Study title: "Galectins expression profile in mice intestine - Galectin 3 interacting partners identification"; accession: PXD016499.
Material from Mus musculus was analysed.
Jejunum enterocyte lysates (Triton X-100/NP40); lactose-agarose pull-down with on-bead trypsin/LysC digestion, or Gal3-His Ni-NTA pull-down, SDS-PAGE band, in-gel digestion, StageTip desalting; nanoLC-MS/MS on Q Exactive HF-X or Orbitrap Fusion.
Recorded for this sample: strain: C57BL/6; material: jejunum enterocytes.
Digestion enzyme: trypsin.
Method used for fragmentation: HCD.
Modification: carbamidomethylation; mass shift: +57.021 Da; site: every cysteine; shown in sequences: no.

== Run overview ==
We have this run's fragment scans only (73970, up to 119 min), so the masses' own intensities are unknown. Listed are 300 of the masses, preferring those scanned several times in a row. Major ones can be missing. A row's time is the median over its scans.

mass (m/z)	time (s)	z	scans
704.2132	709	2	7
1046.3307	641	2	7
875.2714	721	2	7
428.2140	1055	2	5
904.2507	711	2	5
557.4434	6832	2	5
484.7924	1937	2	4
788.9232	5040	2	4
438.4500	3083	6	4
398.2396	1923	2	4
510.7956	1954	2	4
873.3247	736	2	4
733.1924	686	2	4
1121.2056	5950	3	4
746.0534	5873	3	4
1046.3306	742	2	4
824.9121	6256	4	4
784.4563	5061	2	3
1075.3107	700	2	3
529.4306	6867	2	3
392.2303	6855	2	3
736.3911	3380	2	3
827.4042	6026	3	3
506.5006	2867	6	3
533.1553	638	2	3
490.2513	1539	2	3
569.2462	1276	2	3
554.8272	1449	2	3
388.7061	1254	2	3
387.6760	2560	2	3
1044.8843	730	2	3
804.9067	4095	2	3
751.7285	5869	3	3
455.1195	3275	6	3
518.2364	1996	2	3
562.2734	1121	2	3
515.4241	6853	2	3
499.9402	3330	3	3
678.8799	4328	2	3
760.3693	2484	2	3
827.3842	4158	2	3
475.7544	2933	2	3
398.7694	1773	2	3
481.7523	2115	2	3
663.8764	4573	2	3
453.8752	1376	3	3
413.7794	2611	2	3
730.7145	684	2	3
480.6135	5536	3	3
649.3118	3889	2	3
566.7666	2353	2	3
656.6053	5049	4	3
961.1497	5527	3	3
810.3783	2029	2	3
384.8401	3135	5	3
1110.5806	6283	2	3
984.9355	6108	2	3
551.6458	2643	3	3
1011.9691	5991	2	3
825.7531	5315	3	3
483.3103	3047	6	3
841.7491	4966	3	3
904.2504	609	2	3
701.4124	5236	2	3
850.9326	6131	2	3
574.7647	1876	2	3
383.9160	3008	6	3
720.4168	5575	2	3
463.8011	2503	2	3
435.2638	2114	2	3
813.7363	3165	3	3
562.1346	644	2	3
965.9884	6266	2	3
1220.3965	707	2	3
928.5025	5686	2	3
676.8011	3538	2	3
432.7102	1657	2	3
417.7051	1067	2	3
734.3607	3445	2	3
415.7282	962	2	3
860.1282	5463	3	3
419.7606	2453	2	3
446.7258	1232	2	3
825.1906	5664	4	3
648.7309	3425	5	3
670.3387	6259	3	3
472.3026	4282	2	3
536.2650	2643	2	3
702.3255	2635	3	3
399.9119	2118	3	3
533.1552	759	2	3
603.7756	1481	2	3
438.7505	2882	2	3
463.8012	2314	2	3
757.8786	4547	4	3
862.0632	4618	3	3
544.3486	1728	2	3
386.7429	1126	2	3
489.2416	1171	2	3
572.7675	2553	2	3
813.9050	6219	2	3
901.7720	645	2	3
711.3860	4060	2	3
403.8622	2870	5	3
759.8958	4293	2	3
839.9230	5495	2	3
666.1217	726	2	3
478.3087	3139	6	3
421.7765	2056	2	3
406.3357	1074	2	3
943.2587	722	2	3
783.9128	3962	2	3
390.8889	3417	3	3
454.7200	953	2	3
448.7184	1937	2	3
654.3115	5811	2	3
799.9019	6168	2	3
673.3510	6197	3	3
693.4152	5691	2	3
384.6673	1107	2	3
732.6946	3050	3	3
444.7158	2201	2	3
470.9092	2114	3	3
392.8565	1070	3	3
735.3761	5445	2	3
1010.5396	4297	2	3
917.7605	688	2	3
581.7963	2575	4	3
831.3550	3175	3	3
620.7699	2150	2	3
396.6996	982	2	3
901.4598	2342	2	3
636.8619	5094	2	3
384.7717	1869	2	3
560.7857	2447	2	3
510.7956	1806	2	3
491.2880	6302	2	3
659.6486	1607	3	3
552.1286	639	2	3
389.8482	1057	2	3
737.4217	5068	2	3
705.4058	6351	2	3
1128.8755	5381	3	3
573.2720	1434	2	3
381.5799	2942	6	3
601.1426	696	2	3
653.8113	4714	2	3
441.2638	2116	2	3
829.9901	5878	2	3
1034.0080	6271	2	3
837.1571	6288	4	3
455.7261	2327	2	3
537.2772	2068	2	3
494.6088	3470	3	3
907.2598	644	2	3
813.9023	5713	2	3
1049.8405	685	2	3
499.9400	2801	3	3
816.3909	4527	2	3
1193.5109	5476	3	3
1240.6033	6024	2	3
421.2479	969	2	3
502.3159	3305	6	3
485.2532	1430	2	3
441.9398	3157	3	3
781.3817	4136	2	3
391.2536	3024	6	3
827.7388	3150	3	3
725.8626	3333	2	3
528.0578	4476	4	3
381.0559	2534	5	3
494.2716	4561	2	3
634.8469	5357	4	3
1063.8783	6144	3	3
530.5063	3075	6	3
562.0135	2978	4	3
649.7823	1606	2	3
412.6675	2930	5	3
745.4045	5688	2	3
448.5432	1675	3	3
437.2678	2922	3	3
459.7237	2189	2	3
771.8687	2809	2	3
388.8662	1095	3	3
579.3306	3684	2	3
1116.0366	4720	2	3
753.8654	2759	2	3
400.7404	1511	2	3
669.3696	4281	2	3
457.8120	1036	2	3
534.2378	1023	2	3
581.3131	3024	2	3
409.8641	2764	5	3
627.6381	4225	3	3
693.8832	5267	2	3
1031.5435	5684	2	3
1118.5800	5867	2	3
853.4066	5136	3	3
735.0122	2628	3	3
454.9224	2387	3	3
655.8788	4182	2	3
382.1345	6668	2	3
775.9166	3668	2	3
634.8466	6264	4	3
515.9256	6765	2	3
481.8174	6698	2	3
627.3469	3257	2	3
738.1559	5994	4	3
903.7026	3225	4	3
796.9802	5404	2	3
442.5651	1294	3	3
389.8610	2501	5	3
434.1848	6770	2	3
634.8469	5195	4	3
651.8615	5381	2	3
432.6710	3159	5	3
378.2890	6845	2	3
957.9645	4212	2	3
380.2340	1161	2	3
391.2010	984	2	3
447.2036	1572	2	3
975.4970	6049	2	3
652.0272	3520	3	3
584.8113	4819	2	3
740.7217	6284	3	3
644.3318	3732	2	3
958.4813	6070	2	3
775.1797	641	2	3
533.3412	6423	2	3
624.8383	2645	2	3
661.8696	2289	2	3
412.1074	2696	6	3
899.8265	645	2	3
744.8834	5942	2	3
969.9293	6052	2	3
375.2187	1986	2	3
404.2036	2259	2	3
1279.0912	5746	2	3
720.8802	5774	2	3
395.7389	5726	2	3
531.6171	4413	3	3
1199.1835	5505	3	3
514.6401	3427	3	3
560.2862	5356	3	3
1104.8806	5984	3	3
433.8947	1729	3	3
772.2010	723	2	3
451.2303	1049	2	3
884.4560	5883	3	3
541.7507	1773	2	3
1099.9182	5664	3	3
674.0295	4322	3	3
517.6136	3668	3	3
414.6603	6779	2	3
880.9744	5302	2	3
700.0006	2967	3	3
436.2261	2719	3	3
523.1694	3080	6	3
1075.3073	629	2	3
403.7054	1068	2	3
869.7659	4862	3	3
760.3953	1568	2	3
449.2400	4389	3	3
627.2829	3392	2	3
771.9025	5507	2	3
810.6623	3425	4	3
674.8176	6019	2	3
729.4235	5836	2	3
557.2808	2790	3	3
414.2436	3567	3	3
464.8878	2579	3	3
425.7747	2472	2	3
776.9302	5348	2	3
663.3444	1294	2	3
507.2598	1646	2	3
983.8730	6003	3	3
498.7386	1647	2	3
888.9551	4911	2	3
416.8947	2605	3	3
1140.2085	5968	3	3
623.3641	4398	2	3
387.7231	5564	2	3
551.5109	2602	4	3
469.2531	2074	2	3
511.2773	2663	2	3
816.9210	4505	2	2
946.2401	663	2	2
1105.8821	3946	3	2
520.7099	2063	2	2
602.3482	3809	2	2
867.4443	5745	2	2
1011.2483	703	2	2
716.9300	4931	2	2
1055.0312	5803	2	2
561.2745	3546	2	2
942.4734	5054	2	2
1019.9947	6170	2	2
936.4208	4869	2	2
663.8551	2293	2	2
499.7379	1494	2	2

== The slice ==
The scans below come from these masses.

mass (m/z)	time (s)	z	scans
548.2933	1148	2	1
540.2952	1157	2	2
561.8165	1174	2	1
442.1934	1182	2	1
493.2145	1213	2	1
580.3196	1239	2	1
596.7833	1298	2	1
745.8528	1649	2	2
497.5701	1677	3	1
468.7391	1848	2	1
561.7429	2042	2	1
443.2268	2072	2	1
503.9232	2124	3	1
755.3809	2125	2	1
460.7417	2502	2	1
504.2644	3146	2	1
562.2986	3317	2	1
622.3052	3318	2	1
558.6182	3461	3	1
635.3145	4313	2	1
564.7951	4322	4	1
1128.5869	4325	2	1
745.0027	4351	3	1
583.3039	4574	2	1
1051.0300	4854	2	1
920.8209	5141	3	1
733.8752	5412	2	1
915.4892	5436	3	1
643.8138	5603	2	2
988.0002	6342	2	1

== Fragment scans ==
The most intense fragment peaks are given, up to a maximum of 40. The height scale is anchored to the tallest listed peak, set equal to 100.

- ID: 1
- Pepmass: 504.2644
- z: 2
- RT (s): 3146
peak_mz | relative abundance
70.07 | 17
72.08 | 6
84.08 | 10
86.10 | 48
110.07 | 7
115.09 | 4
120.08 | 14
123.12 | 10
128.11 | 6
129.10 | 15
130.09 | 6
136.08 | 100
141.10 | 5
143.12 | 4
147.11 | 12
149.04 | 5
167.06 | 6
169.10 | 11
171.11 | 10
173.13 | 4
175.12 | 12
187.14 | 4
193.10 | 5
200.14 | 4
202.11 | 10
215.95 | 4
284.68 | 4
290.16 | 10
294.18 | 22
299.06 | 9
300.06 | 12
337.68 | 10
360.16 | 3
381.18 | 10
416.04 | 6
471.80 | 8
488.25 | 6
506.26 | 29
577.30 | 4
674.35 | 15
Peak annotations: y1 +K at 147.11, y2 +F at 294.18, y4 +PN[+0.9840] at 506.26, y5 +A at 577.30, y6 +P at 674.35, y6++ at 337.68, b2 +IG at 171.11, y1-H2O at 129.10, y1-NH3 at 130.09, y4-H2O at 488.25, a2 at 143.12, int(PA-CO) at 141.10, int(PA) at 169.10, int(PN[+0.9840]F) at 360.16, int(PAPN[+0.9840]) at 381.18, P immonium at 70.07, K-NH3 immonium at 84.08, L/I immonium at 86.10, F immonium at 120.08, Y immonium at 136.08
Best candidate: IGYPAPN[+0.9840]FK - near certain, 98%

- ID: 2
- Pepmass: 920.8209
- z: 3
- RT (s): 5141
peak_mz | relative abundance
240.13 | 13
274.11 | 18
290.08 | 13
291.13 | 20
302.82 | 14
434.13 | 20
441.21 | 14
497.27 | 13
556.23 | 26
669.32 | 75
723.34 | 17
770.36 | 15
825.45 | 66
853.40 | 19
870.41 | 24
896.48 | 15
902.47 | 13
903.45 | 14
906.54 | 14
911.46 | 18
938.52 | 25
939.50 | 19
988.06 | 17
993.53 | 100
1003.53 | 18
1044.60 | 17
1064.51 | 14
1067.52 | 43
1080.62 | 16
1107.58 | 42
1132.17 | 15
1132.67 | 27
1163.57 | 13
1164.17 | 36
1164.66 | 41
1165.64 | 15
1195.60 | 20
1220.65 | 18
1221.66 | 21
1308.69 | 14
Peak annotations: y3 +FM[+15.9949]K at 441.21, y9 at 1067.52, y10 +K at 1195.60, y11 +L at 1308.69, y17++ at 938.52, y18++ +V at 988.06, y19++ +L at 1044.60, y22++ +PAA at 1164.17, b3 +SGE at 274.11, b4 +C at 434.13, b20++ at 1003.53, y22-CH4SO++ at 1132.17, int(PAA) at 240.13, y22-CH4SO++ 13C at 1132.67
Best candidate: SGECPAALVGGINLLLKPNTSVQFM[+15.9949]K - very likely, 90%

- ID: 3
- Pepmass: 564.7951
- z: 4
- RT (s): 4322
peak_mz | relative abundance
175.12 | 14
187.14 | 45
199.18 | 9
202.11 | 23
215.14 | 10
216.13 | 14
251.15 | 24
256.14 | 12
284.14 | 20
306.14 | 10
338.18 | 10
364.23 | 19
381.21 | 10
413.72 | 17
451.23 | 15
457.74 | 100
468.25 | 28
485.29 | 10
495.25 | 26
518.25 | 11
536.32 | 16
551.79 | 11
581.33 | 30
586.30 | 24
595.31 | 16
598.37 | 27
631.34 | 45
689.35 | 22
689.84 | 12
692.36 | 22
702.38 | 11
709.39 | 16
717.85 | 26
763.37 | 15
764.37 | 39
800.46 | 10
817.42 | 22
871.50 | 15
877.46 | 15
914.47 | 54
Peak annotations: y3 +SFK at 381.21, y4 +S at 468.25, y5 +I at 581.33, y6 +Q at 709.39, b7++ at 413.72, b8++ +Y at 495.25, b9++ +L at 551.79, b10++ +S at 595.31, b13++ +MGG at 717.85, y6-NH3 at 692.36, b10-H2O++ at 586.30
Best candidate: [+26.0157]-LGHNQLHYLSMGGLQISSFK - toss-up, 45%

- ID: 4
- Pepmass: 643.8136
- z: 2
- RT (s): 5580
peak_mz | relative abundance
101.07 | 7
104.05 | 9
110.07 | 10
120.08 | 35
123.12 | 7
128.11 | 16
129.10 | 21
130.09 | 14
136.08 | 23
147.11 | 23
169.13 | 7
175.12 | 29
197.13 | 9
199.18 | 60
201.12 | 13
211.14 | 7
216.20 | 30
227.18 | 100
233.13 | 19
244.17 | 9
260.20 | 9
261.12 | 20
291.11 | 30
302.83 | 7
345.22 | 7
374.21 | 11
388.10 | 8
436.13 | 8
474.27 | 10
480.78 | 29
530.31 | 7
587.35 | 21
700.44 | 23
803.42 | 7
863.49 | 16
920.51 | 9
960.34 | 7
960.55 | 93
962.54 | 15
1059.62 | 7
Peak annotations: no assignments
Best candidate: not identified

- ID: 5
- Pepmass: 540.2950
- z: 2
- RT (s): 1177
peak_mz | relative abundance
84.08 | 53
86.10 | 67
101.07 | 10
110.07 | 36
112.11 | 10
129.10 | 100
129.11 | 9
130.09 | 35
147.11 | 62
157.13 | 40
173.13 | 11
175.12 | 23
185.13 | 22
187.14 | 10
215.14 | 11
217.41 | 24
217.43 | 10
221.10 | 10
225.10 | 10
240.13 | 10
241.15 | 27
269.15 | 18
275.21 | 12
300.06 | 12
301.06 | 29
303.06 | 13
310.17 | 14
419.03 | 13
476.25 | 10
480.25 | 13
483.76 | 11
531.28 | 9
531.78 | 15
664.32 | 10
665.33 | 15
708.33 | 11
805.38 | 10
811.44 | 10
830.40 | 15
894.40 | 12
Peak annotations: y1 +K at 147.11, y2 +K at 275.21, y7 at 811.44, b2 +[+26.0157]-IE at 269.15, b7 at 805.38, y1-H2O at 129.10, y1-NH3 at 130.09, a1 at 112.11, a2 at 241.15, p-NH3++ at 531.78, K-NH3 immonium at 84.08, L/I immonium at 86.10, H immonium at 110.07
Best candidate: [+26.0157]-IENHEGVKK - long shot, 25%

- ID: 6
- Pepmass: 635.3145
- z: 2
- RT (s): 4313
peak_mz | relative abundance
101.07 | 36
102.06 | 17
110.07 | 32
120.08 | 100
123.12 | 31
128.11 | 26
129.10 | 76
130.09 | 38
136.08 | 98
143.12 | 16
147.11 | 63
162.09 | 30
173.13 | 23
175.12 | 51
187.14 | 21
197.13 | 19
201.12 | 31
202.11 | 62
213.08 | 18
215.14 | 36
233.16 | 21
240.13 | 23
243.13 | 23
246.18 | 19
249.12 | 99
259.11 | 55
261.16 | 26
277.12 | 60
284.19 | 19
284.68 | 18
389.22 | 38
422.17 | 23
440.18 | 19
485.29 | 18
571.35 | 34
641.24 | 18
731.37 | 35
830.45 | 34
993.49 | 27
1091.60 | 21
Peak annotations: y1 +K at 147.11, y2 +V at 246.18, y5 +PDL at 571.35, y6 +C at 731.37, y7 +V at 830.45, y8 +Y at 993.49, b2 +[+26.0157]-YS at 277.12, b3 +Y at 440.18, y1-H2O at 129.10, y1-NH3 at 130.09, b2-H2O at 259.11, b3-H2O at 422.17, a1 at 162.09, a2 at 249.12, int(PD) at 213.08, Y immonium at 136.08
Best candidate: [+26.0157]-YSYVCPDLVK - very likely, 85%

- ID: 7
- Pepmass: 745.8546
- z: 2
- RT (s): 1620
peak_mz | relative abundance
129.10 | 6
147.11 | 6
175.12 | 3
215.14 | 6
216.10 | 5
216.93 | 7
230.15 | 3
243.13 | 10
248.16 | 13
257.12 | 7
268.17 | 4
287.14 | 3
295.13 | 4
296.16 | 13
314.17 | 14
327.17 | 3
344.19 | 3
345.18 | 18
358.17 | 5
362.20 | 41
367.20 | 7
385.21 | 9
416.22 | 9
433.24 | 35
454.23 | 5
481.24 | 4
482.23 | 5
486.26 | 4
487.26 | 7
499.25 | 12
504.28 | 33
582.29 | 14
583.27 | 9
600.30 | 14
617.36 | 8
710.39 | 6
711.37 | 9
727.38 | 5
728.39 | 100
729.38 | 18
Peak annotations: y1 +K at 147.11, b2 +IE at 243.13, b9++ at 499.25, y1-H2O at 129.10, b4-H2O at 454.23, a2 at 215.14
Best candidate: IETQHVAAM[+15.9949]EMSK - toss-up, 50% or IETQHVAAMEM[+15.9949]SK - toss-up, 40%
The fragments leave the site open.

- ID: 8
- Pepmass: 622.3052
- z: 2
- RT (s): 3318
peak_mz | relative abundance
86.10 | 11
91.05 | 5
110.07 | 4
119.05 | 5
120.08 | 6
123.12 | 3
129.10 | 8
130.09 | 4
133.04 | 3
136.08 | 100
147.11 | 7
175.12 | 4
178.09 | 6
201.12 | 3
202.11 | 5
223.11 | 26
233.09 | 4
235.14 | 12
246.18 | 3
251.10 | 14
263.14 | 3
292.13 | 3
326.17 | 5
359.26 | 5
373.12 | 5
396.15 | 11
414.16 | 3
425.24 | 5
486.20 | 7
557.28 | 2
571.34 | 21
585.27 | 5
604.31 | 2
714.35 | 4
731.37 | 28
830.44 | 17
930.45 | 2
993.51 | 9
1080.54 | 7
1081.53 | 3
Relative to scan 6, this peptide measures about 26.02 Da lighter. Recurring here: scan 6's y1, y2, y5, y6, y7 and y8. Shifted by that mass: that scan's b2 to 251.10, b3 to 414.16.
Peak annotations: y1 +K at 147.11, y2 +V at 246.18, y3 +L at 359.26, y5 +PD at 571.34, y6 +C at 731.37, y7 +V at 830.44, y8 +Y at 993.51, y9 +S at 1080.54, b2 +YS at 251.10, b3 +Y at 414.16, y1-H2O at 129.10, y1-NH3 at 130.09, y6-NH3 at 714.35, b2-H2O at 233.09, b3-H2O at 396.15, a2 at 223.11, int(YV-CO) at 235.14, int(YV) at 263.14, int(PDL) at 326.17, int(CPD) at 373.12, int(PDLV) at 425.24, int(CPDL) at 486.20, L/I immonium at 86.10, C(cam) immonium at 133.04, Y immonium at 136.08
Best candidate: YSYVCPDLVK - near certain, 99%

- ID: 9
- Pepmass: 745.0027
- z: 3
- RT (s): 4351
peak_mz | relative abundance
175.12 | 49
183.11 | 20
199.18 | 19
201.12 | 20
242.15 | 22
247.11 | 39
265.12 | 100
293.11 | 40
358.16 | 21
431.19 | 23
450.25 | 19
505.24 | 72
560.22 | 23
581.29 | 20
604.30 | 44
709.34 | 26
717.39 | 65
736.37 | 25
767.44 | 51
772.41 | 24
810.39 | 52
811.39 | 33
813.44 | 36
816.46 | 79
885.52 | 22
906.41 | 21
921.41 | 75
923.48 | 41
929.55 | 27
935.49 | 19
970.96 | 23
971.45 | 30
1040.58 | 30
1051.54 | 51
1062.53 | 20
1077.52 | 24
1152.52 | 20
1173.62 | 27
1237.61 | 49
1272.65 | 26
Peak annotations: y1 +R at 175.12, y3 +FQ at 450.25, y4 +M at 581.29, y5 +Q at 709.34, y6 +T at 810.39, y7 +L at 923.48, y8 +Q at 1051.54, y9 +W at 1237.61, y12++ +CSH at 811.39, y14++ +GY at 921.41, y15++ +V at 970.96, b2 +EY at 293.11, b4-H2O at 431.19, a2 at 265.12, int(QL) at 242.15
Best candidate: EYVGYCSHWQLTQMFQR - near certain, 99%

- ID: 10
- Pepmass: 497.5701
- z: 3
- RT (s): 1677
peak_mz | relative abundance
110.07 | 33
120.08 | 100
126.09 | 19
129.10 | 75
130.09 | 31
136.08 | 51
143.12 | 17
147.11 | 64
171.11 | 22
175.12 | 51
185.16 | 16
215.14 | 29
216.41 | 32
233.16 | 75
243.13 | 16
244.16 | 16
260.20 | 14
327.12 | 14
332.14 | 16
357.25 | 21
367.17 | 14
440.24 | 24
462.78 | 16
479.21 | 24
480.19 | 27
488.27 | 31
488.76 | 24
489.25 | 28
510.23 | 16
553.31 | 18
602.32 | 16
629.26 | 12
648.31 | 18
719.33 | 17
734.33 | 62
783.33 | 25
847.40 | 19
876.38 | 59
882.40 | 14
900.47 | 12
Peak annotations: y1 +K at 147.11, y7 at 783.33, y8 +V at 882.40, y9++ +H at 510.23, b2 +IE at 243.13, y1-H2O at 129.10, y1-NH3 at 130.09, y7-CH4SO at 719.33, a2 at 215.14, H immonium at 110.07
Best candidate: IETQHVAAM[+15.9949]EMSK - toss-up, 60% or IETQHVAAMEM[+15.9949]SK - long shot, 30%
The fragments leave the site open.

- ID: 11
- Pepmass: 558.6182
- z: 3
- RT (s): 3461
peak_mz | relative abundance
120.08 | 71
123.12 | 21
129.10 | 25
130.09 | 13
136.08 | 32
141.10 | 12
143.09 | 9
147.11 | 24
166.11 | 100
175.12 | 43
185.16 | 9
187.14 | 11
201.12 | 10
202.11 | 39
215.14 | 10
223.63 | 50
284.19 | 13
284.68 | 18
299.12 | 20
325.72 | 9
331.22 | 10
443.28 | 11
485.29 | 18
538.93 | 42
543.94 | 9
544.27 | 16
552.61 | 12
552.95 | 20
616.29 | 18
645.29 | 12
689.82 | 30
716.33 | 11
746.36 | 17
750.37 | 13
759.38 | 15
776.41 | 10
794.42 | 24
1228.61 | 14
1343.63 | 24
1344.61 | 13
Peak annotations: y1 +R at 175.12, y2 +R at 331.22, y2++ at 166.11, y3++ +D at 223.63, y10++ at 616.29, y11++ +F at 689.82, y12++ +L at 746.36, b3 +[+26.0157]-RLF at 443.28, b6 +YST at 794.42, b11 at 1343.63, b12++ +R at 750.37, y6-NH3 at 716.33, b6-H2O at 776.41, p-H2O+++ at 552.61, p-NH3+++ at 552.95, F immonium at 120.08, Y immonium at 136.08
Best candidate: [+26.0157]-RLFYSTFATDDRR - very likely, 85%

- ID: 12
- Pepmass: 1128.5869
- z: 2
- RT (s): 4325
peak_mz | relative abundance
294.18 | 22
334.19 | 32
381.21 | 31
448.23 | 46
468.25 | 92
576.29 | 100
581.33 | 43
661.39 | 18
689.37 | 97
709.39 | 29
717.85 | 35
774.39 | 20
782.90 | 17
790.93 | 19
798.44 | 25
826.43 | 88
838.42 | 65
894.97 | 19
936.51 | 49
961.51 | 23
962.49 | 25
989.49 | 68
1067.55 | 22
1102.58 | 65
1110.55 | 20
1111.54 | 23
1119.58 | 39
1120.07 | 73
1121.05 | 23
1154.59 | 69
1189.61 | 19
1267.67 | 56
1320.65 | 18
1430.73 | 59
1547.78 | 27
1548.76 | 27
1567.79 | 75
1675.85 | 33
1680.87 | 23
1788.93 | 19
Peak annotations: y2 +FK at 294.18, y3 +S at 381.21, y4 +S at 468.25, y5 +I at 581.33, y6 +Q at 709.39, y9 +GGL at 936.51, y10 +M at 1067.55, y11 +S at 1154.59, y12 +L at 1267.67, y13 +Y at 1430.73, y14 +H at 1567.79, y15 +L at 1680.87, b3 +[+26.0157]-LGH at 334.19, b4 +N at 448.23, b5 +Q at 576.29, b6 +L at 689.37, b7 +H at 826.43, b8 +Y at 989.49, b9 +L at 1102.58, b10 +S at 1189.61, b11 +M at 1320.65, b13++ +GG at 717.85, b14 +L at 1547.78, b14++ at 774.39, b15 +Q at 1675.85, b15++ at 838.42, b16 +I at 1788.93, b16++ at 894.97, a7 at 798.44, p-H2O++ at 1119.58, p-NH3++ at 1120.07
Best candidate: [+26.0157]-LGHNQLHYLSMGGLQISSFK - likely, 80%

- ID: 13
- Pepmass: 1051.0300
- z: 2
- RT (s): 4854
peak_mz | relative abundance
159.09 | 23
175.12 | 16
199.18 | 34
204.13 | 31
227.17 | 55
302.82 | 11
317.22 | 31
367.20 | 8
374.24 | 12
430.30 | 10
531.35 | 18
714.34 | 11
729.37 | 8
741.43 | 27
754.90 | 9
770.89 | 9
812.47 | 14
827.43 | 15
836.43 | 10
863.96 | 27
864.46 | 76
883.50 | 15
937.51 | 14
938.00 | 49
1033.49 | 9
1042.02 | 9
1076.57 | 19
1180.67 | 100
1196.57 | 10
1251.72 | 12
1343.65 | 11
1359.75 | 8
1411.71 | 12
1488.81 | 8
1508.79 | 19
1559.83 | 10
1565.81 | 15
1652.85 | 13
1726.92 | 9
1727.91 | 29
Peak annotations: y1 +R at 175.12, y6 at 741.43, y7 +A at 812.47, y8 +A at 883.50, y11 +PSL at 1180.67, y12 +A at 1251.72, y14 +PC at 1508.79, y14++ at 754.90, y15 +G at 1565.81, y16 +S at 1652.85, p-H2O++ at 1042.02, W immonium at 159.09
Best candidate: VYWSGPCAPSLAAPNLIER - near certain, 99%
Likely also present: IIFPAAEDKDQDLITIIGK [z=2] - y2 at 204.13, b2 at 227.17, y3 at 317.22, b3 at 374.24, y4 at 430.30, y5 at 531.35, b12 at 1343.65, y16 at 1726.92

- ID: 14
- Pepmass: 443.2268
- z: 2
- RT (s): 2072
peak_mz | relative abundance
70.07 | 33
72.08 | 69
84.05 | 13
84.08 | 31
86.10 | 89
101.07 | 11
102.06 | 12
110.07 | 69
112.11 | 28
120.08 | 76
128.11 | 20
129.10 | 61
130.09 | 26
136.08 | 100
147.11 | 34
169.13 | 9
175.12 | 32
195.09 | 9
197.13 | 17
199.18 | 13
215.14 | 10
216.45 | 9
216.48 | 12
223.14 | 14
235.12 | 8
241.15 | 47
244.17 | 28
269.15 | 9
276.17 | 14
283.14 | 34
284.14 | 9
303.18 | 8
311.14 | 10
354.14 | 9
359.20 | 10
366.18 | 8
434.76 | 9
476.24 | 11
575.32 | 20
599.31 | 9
Peak annotations: y1 +R at 175.12, y2 +T at 276.17, y4 +AE at 476.24, y5 +V at 575.32, b2 +FY at 311.14, a2 at 283.14, V immonium at 72.08, E-H2O immonium at 84.05, E immonium at 102.06, F immonium at 120.08, Y immonium at 136.08
Best candidate: FYVAETR - very likely, 90%

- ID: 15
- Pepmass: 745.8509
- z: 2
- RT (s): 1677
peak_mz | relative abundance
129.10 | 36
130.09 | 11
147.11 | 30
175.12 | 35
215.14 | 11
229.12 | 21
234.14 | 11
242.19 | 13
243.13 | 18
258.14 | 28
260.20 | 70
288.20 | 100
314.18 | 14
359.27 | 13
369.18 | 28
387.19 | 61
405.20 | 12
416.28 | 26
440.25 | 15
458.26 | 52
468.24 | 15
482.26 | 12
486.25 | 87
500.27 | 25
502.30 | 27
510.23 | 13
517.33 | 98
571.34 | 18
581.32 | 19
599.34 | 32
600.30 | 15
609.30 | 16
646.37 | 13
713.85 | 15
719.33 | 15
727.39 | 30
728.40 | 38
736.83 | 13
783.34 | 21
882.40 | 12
Peak annotations: y1 +K at 147.11, y2 +S at 234.14, y7 at 783.34, y8 +V at 882.40, y9++ +H at 510.23, b2 +IE at 243.13, b5 +TQH at 609.30, y1-H2O at 129.10, y1-NH3 at 130.09, y7-CH4SO at 719.33, a2 at 215.14, p-CH4SO++ at 713.85, p-H2O++ at 736.83
Best candidate: IETQHVAAM[+15.9949]EMSK - toss-up, 60% or IETQHVAAMEM[+15.9949]SK - long shot, 25%
The fragments leave the site open.

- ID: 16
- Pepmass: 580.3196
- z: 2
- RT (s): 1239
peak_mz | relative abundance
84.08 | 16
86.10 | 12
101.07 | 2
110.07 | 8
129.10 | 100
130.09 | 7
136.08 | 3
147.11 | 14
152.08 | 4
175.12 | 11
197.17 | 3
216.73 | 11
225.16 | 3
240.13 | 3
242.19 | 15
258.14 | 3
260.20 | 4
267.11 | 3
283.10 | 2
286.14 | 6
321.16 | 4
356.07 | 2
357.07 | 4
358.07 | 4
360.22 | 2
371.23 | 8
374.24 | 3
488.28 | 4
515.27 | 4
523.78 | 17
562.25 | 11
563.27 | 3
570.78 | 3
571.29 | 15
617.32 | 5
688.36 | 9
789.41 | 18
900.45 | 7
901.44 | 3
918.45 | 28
Peak annotations: y1 +K at 147.11, y2 +L at 260.20, y3 +N at 374.24, y4 +N at 488.28, y5 +E at 617.32, y6 +A at 688.36, y7 +T at 789.41, y8 +E at 918.45, y9++ +K at 523.78, b2 +LK at 242.19, b3 +E at 371.23, b8 at 900.45, y1-H2O at 129.10, y1-NH3 at 130.09, y8-NH3 at 901.44, y9-NH3++ at 515.27, b2-NH3 at 225.16, int(KE-H2O) at 240.13, int(KE) at 258.14, K-NH3 immonium at 84.08, L/I immonium at 86.10
Best candidate: LKETAENNLK - near certain, 99%

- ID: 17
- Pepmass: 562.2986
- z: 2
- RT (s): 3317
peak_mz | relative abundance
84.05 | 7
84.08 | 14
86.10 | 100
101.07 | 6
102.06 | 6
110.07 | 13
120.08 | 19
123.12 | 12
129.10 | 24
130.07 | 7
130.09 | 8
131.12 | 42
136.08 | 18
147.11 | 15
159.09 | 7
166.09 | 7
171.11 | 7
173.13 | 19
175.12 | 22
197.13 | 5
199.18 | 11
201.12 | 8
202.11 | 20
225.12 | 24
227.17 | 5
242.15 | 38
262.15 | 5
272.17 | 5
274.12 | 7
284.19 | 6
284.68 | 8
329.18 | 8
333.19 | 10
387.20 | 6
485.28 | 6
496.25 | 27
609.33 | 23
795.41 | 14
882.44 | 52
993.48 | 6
Peak annotations: y1 +R at 175.12, y2 +S at 262.15, y3 +A at 333.19, y4 +Y at 496.25, y5 +L at 609.33, y6 +W at 795.41, y7 +S at 882.44, b2 +LQ at 242.15, b3 +S at 329.18, y8-NH3 at 993.48, b2-NH3 at 225.12, int(SW) at 274.12, int(SWL) at 387.20, Q-NH3 immonium at 84.05, L/I immonium at 86.10, Q immonium at 101.07, Y immonium at 136.08, W immonium at 159.09
Best candidate: LQSWLYASR - near certain, 99%

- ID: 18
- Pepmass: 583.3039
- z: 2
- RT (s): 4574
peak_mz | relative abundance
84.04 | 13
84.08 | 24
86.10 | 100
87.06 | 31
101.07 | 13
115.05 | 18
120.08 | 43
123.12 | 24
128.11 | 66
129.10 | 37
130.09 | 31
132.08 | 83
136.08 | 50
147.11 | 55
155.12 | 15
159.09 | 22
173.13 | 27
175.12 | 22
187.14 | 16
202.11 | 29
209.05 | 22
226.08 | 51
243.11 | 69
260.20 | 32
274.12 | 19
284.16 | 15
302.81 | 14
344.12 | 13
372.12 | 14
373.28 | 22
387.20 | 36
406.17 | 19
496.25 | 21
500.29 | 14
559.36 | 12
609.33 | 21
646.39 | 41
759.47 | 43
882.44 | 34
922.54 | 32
Peak annotations: y1 +R at 175.12, y4 +YAS at 496.25, y5 +L at 609.33, y7 +SW at 882.44, b2 +[+42.0106]-LQ at 284.16, a1 at 128.11, int(SWL) at 387.20, Q-NH3 immonium at 84.04, L/I immonium at 86.10, Q immonium at 101.07, Y immonium at 136.08, W immonium at 159.09
Best candidate: [+42.0106]-LQSWLYASR - toss-up, 50%

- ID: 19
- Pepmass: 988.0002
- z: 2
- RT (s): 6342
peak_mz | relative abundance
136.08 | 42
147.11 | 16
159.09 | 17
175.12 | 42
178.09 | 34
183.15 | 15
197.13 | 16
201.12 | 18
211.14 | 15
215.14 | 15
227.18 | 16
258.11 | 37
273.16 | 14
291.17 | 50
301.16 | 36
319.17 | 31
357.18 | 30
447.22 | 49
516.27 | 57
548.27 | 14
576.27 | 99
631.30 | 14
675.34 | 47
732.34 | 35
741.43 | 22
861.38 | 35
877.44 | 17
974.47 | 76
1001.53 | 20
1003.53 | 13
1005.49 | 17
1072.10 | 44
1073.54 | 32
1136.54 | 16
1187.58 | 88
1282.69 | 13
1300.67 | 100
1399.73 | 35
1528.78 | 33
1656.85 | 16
Peak annotations: y1 +R at 175.12, y4 +GHF at 516.27, y5 +D at 631.30, y6 +T at 732.34, y7 +E at 861.38, y8 +L at 974.47, y9 +V at 1073.54, y10 +N at 1187.58, y11 +I at 1300.67, y12 +V at 1399.73, y13 +E at 1528.78, y14 +Q at 1656.85, b2 +[+42.0106]-YL at 319.17, b3 +Q at 447.22, b4 +E at 576.27, b5 +V at 675.34, b8 +INV at 1001.53, b2-H2O at 301.16, a1 at 178.09, a2 at 291.17, a4 at 548.27, int(QE) at 258.11, int(QEV) at 357.18, Y immonium at 136.08
Best candidate: [+42.0106]-YLQEVINVLETDGHFR - very likely, 90%

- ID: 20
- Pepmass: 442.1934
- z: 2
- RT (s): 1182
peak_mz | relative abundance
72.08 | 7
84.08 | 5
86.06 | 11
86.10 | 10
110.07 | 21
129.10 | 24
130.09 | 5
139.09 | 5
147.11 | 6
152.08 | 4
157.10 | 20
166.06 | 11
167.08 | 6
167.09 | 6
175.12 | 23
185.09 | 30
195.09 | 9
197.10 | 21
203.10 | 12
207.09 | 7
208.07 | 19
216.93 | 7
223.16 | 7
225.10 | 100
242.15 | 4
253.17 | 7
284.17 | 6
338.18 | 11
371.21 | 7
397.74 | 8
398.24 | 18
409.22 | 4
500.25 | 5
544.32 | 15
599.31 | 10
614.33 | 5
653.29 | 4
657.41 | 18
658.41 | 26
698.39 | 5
Peak annotations: y1 +R at 175.12, y3 +YA at 409.22, y5 +ED at 653.29, a2 at 203.10
Best candidate: TEEDYAR - very likely, 90%

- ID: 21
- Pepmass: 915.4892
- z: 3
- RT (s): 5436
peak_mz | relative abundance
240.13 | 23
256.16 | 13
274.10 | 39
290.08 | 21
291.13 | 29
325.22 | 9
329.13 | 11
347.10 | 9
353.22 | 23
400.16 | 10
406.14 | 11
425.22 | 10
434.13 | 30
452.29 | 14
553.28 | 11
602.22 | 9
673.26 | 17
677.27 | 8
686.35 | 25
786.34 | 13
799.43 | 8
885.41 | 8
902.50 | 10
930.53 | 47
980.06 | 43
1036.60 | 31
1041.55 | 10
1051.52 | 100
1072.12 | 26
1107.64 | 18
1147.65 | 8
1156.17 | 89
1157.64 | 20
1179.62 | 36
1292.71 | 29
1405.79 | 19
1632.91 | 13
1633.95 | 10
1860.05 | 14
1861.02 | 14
Against scan 2, this peptide measures about 16.00 Da lighter. The peaks in common include that scan's b3 and b4. Moved by the same mass, divided by the ion's charge: scan 2's y3 to 425.22, y9 to 1051.52, y10 to 1179.62, y11 to 1292.71, y17++ to 930.53.
Peak annotations: y3 +FMK at 425.22, y4 +Q at 553.28, y9 at 1051.52, y10 +K at 1179.62, y11 +L at 1292.71, y12 +L at 1405.79, y14 +NL at 1632.91, y17 +GGI at 1860.05, y17++ at 930.53, y18++ +V at 980.06, y19++ +L at 1036.60, y20++ +A at 1072.12, y21++ +A at 1107.64, y22++ +P at 1156.17, b3 +SGE at 274.10, b4 +C at 434.13, b6 +PA at 602.22, b7 +A at 673.26, b8 +L at 786.34, b9 +V at 885.41, y22-NH3++ at 1147.65, a4 at 406.14, int(PAA) at 240.13, int(AAL) at 256.16, int(EC) at 290.08, int(CPA) at 329.13, int(GEC) at 347.10, int(PAAL) at 353.22, int(CPAA) at 400.16, int(PAALV) at 452.29
Best candidate: SGECPAALVGGINLLLKPNTSVQFMK - near certain, 99%

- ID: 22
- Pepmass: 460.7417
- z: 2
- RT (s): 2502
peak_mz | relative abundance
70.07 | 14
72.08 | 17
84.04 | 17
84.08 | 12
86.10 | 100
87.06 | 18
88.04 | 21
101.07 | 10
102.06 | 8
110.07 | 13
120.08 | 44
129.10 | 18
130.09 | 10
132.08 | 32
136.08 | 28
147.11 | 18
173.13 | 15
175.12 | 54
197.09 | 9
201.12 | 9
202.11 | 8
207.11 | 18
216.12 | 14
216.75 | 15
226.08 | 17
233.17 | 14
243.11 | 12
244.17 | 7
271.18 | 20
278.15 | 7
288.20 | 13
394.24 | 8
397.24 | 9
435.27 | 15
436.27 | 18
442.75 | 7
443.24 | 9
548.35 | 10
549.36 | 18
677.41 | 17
Peak annotations: y1 +K at 147.11, y2 +M at 278.15, b2 +LS at 201.12, y1-H2O at 129.10, y1-NH3 at 130.09, a2 at 173.13, E-H2O immonium at 84.04, K-NH3 immonium at 84.08, L/I immonium at 86.10, E immonium at 102.06
Best candidate: LSEAELMK - very likely, 85%

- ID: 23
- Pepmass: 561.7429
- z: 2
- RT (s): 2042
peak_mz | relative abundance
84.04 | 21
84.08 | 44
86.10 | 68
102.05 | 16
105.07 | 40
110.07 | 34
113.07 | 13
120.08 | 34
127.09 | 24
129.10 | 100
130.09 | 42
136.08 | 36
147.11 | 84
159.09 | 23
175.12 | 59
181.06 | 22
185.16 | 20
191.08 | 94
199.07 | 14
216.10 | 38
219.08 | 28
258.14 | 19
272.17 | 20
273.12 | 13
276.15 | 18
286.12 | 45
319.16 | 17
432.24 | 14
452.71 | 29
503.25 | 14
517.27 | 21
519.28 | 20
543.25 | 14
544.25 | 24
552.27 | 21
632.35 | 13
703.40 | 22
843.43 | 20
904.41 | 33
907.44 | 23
Peak annotations: y1 +K at 147.11, y7 at 904.41, y7++ at 452.71, b2 +M[+15.9949]A at 219.08, y1-H2O at 129.10, y1-NH3 at 130.09, a2 at 191.08, E-H2O immonium at 84.04, K-NH3 immonium at 84.08, E immonium at 102.05, W immonium at 159.09
Best candidate: M[+15.9949]APEEDWTK - very likely, 90%

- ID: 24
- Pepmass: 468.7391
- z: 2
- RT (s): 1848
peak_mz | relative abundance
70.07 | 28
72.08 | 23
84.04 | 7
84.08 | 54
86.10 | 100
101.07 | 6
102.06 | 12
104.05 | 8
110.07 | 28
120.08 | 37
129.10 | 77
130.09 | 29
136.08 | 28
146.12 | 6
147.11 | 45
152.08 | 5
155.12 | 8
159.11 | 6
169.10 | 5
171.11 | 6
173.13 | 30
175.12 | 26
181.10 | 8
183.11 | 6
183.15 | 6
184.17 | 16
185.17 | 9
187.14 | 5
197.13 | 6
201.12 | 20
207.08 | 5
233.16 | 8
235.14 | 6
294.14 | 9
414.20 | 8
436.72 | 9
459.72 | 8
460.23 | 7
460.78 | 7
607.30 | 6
Compared with scan 22, the neutral mass is about 15.99 Da heavier. Recurring here: scan 22's b2 and y1. Moved by the same mass: scan 22's y2 to 294.14.
Peak annotations: y1 +K at 147.11, y2 +M[+15.9949] at 294.14, y5 +AEL at 607.30, b2 +LS at 201.12, y1-H2O at 129.10, y1-NH3 at 130.09, b2-H2O at 183.11, a2 at 173.13, p-NH3++ at 460.23, E-H2O immonium at 84.04, K-NH3 immonium at 84.08, L/I immonium at 86.10, E immonium at 102.06, M immonium at 104.05
Best candidate: LSEAELM[+15.9949]K - near certain, 98%

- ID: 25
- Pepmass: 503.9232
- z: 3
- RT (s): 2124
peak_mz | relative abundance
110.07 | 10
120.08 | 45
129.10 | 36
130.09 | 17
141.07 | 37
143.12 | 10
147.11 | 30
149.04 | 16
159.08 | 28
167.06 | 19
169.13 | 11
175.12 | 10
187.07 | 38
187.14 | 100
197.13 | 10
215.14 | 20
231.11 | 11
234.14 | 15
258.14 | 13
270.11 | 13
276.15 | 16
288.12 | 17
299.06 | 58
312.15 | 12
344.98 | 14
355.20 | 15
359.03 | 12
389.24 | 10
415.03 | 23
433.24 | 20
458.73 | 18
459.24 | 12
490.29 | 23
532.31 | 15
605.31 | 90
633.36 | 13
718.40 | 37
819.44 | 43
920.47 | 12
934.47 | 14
Peak annotations: y1 +K at 147.11, y2 +S at 234.14, y8 at 920.47, b2 +TI at 215.14, y1-H2O at 129.10, y1-NH3 at 130.09, b2-H2O at 197.13, b3-NH3 at 312.15, a2 at 187.14, F immonium at 120.08
Best candidate: TINNFSQDIKDSK - very likely, 90%

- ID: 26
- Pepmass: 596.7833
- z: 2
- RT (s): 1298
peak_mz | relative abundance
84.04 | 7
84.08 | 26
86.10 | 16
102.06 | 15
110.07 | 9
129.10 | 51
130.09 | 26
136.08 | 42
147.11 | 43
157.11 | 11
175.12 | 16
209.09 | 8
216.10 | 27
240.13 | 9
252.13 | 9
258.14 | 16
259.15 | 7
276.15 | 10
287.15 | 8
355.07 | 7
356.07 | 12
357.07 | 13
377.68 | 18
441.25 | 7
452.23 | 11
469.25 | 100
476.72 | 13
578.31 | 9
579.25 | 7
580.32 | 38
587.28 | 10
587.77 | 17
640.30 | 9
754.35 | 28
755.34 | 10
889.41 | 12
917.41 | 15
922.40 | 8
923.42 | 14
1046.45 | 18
Peak annotations: y1 +K at 147.11, y2 +E at 276.15, y7++ at 476.72, b5 at 640.30, b6 +N at 754.35, b6++ at 377.68, b7 +Y at 917.41, b8 +E at 1046.45, y1-H2O at 129.10, y1-NH3 at 130.09, y2-H2O at 258.14, a7 at 889.41, p-H2O++ at 587.77, E-H2O immonium at 84.04, K-NH3 immonium at 84.08, E immonium at 102.06, Y immonium at 136.08
Best candidate: [+26.0157]-VDRNENYEK - likely, 75%

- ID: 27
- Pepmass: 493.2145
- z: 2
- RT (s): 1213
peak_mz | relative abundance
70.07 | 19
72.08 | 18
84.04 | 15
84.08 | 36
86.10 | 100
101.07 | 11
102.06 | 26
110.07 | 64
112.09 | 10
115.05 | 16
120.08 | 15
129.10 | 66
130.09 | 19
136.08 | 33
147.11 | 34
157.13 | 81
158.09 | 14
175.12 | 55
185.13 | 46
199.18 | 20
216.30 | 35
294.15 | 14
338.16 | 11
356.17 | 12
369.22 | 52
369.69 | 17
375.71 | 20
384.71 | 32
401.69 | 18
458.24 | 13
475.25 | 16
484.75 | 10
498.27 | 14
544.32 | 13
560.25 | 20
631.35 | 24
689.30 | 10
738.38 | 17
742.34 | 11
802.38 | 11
Peak annotations: y1 +R at 175.12, y3 +PP at 369.22, y4 +E at 498.27, y6 +DE at 742.34, b2 +GG at 115.05, y1-NH3 at 158.09, P immonium at 70.07, E-H2O immonium at 84.04, E immonium at 102.06, R-NH3 immonium at 112.09
Best candidate: GGEDEEPPR - near certain, 99%

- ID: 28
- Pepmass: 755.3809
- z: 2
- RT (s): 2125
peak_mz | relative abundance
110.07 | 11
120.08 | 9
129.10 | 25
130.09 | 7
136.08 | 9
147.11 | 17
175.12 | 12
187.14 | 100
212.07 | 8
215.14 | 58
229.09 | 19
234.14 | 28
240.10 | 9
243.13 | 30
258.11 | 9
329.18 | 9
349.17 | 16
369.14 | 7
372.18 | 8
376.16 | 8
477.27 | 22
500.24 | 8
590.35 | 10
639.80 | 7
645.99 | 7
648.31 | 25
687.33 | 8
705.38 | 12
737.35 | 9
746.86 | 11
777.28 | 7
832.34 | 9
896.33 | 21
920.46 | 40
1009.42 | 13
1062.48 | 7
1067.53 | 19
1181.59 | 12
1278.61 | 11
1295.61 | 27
The same neutral mass as scan 25, in a different charge state and at about the same time. Shared peaks include that scan's b2, y1, y2 and y8.
Peak annotations: y1 +K at 147.11, y2 +S at 234.14, y3 +D at 349.17, y4 +K at 477.27, y5 +I at 590.35, y6 +D at 705.38, y8 +SQ at 920.46, y9 +F at 1067.53, y10 +N at 1181.59, y11 +N at 1295.61, y11++ at 648.31, b2 +TI at 215.14, b3 +N at 329.18, y1-H2O at 129.10, y1-NH3 at 130.09, y11-NH3 at 1278.61, y11-NH3++ at 639.80, a2 at 187.14, p-NH3++ at 746.86, int(NN) at 229.09, int(NNF) at 376.16, F immonium at 120.08
Best candidate: TINNFSQDIKDSK - near certain, 99%

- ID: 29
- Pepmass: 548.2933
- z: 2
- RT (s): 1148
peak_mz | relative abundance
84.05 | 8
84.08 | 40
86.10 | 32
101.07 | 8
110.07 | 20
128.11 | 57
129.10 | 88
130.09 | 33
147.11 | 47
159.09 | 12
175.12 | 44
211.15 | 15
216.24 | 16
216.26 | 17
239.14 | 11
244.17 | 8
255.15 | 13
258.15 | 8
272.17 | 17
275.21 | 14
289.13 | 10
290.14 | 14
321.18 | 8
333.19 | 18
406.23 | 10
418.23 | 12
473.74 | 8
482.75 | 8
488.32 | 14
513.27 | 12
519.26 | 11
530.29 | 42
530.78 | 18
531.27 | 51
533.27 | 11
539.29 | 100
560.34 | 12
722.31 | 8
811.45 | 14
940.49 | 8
Peak annotations: y1 +K at 147.11, y2 +K at 275.21, y5 +EGV at 560.34, y7 +NH at 811.45, y7++ at 406.23, y8 +E at 940.49, b6 at 722.31, y1-H2O at 129.10, y1-NH3 at 130.09, a1 at 128.11, p-H2O++ at 539.29, E-H2O immonium at 84.05, K-NH3 immonium at 84.08, L/I immonium at 86.10, H immonium at 110.07
Best candidate: [+42.0106]-IENHEGVKK - very likely, 90%

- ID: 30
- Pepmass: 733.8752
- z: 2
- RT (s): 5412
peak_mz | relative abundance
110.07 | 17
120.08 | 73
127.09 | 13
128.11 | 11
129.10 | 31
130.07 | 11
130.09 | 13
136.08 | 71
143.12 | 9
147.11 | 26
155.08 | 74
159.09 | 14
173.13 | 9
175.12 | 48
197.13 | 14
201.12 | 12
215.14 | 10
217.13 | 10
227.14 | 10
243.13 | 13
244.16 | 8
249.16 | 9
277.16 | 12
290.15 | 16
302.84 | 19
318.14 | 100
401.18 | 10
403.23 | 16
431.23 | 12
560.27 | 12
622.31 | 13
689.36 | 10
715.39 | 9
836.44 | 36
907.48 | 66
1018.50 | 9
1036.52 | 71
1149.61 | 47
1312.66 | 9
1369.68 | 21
Peak annotations: y1 +R at 175.12, y4 +NWF at 622.31, y6 +TL at 836.44, y7 +A at 907.48, y8 +E at 1036.52, y9 +L at 1149.61, y10 +Y at 1312.66, y11 +G at 1369.68, b2 +PG at 155.08, b3 +Y at 318.14, b4 +L at 431.23, b5 +E at 560.27, y8-H2O at 1018.50, a2 at 127.09, a3 at 290.15, a4 at 403.23, int(TL-H2O) at 197.13, int(TL) at 215.14, int(LE) at 243.13, int(YL-CO) at 249.16, int(YL) at 277.16, F immonium at 120.08, Y immonium at 136.08, W immonium at 159.09
Best candidate: PGYLEATLNWFR - near certain, 99%

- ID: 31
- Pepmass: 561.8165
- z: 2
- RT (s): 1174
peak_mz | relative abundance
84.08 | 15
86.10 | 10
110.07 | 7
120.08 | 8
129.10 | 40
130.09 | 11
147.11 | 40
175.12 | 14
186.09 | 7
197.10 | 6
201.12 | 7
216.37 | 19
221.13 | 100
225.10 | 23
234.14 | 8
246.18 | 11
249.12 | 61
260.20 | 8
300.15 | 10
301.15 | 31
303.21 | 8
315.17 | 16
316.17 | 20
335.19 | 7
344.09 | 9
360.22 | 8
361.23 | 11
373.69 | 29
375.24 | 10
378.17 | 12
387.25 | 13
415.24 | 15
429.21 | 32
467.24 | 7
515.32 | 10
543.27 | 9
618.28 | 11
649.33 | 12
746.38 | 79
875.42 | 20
Peak annotations: y1 +K at 147.11, y2 +V at 246.18, b2 +SH at 225.10, b4 +KN at 467.24, y1-H2O at 129.10, y1-NH3 at 130.09, a2 at 197.10, K-NH3 immonium at 84.08, L/I immonium at 86.10, H immonium at 110.07
Best candidate: SHKNPAEIVK - likely, 65%

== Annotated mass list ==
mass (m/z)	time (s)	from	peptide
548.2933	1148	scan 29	[+42.0106]-IENHEGVKK
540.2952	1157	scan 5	[+26.0157]-IENHEGVKK (only a guess)
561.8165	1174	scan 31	SHKNPAEIVK (uncertain)
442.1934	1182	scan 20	TEEDYAR
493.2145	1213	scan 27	GGEDEEPPR
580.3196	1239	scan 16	LKETAENNLK
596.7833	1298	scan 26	[+26.0157]-VDRNENYEK (uncertain)
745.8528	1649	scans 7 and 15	IETQHVAAM[+15.9949]EMSK (site uncertain)
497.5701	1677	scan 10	IETQHVAAM[+15.9949]EMSK (site uncertain)
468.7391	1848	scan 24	LSEAELM[+15.9949]K
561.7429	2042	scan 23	M[+15.9949]APEEDWTK
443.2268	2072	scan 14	FYVAETR
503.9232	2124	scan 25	TINNFSQDIKDSK
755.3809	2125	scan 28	TINNFSQDIKDSK
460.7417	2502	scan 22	LSEAELMK
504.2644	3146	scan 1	IGYPAPN[+0.9840]FK
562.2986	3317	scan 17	LQSWLYASR
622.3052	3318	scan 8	YSYVCPDLVK
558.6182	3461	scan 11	[+26.0157]-RLFYSTFATDDRR
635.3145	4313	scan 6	[+26.0157]-YSYVCPDLVK
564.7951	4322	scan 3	[+26.0157]-LGHNQLHYLSMGGLQISSFK (only a guess)
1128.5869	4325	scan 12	[+26.0157]-LGHNQLHYLSMGGLQISSFK (uncertain)
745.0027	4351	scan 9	EYVGYCSHWQLTQMFQR
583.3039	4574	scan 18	[+42.0106]-LQSWLYASR (only a guess)
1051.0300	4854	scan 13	VYWSGPCAPSLAAPNLIER
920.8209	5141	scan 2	SGECPAALVGGINLLLKPNTSVQFM[+15.9949]K
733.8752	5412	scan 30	PGYLEATLNWFR
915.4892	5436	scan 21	SGECPAALVGGINLLLKPNTSVQFMK
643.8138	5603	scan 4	not assigned
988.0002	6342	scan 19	[+42.0106]-YLQEVINVLETDGHFR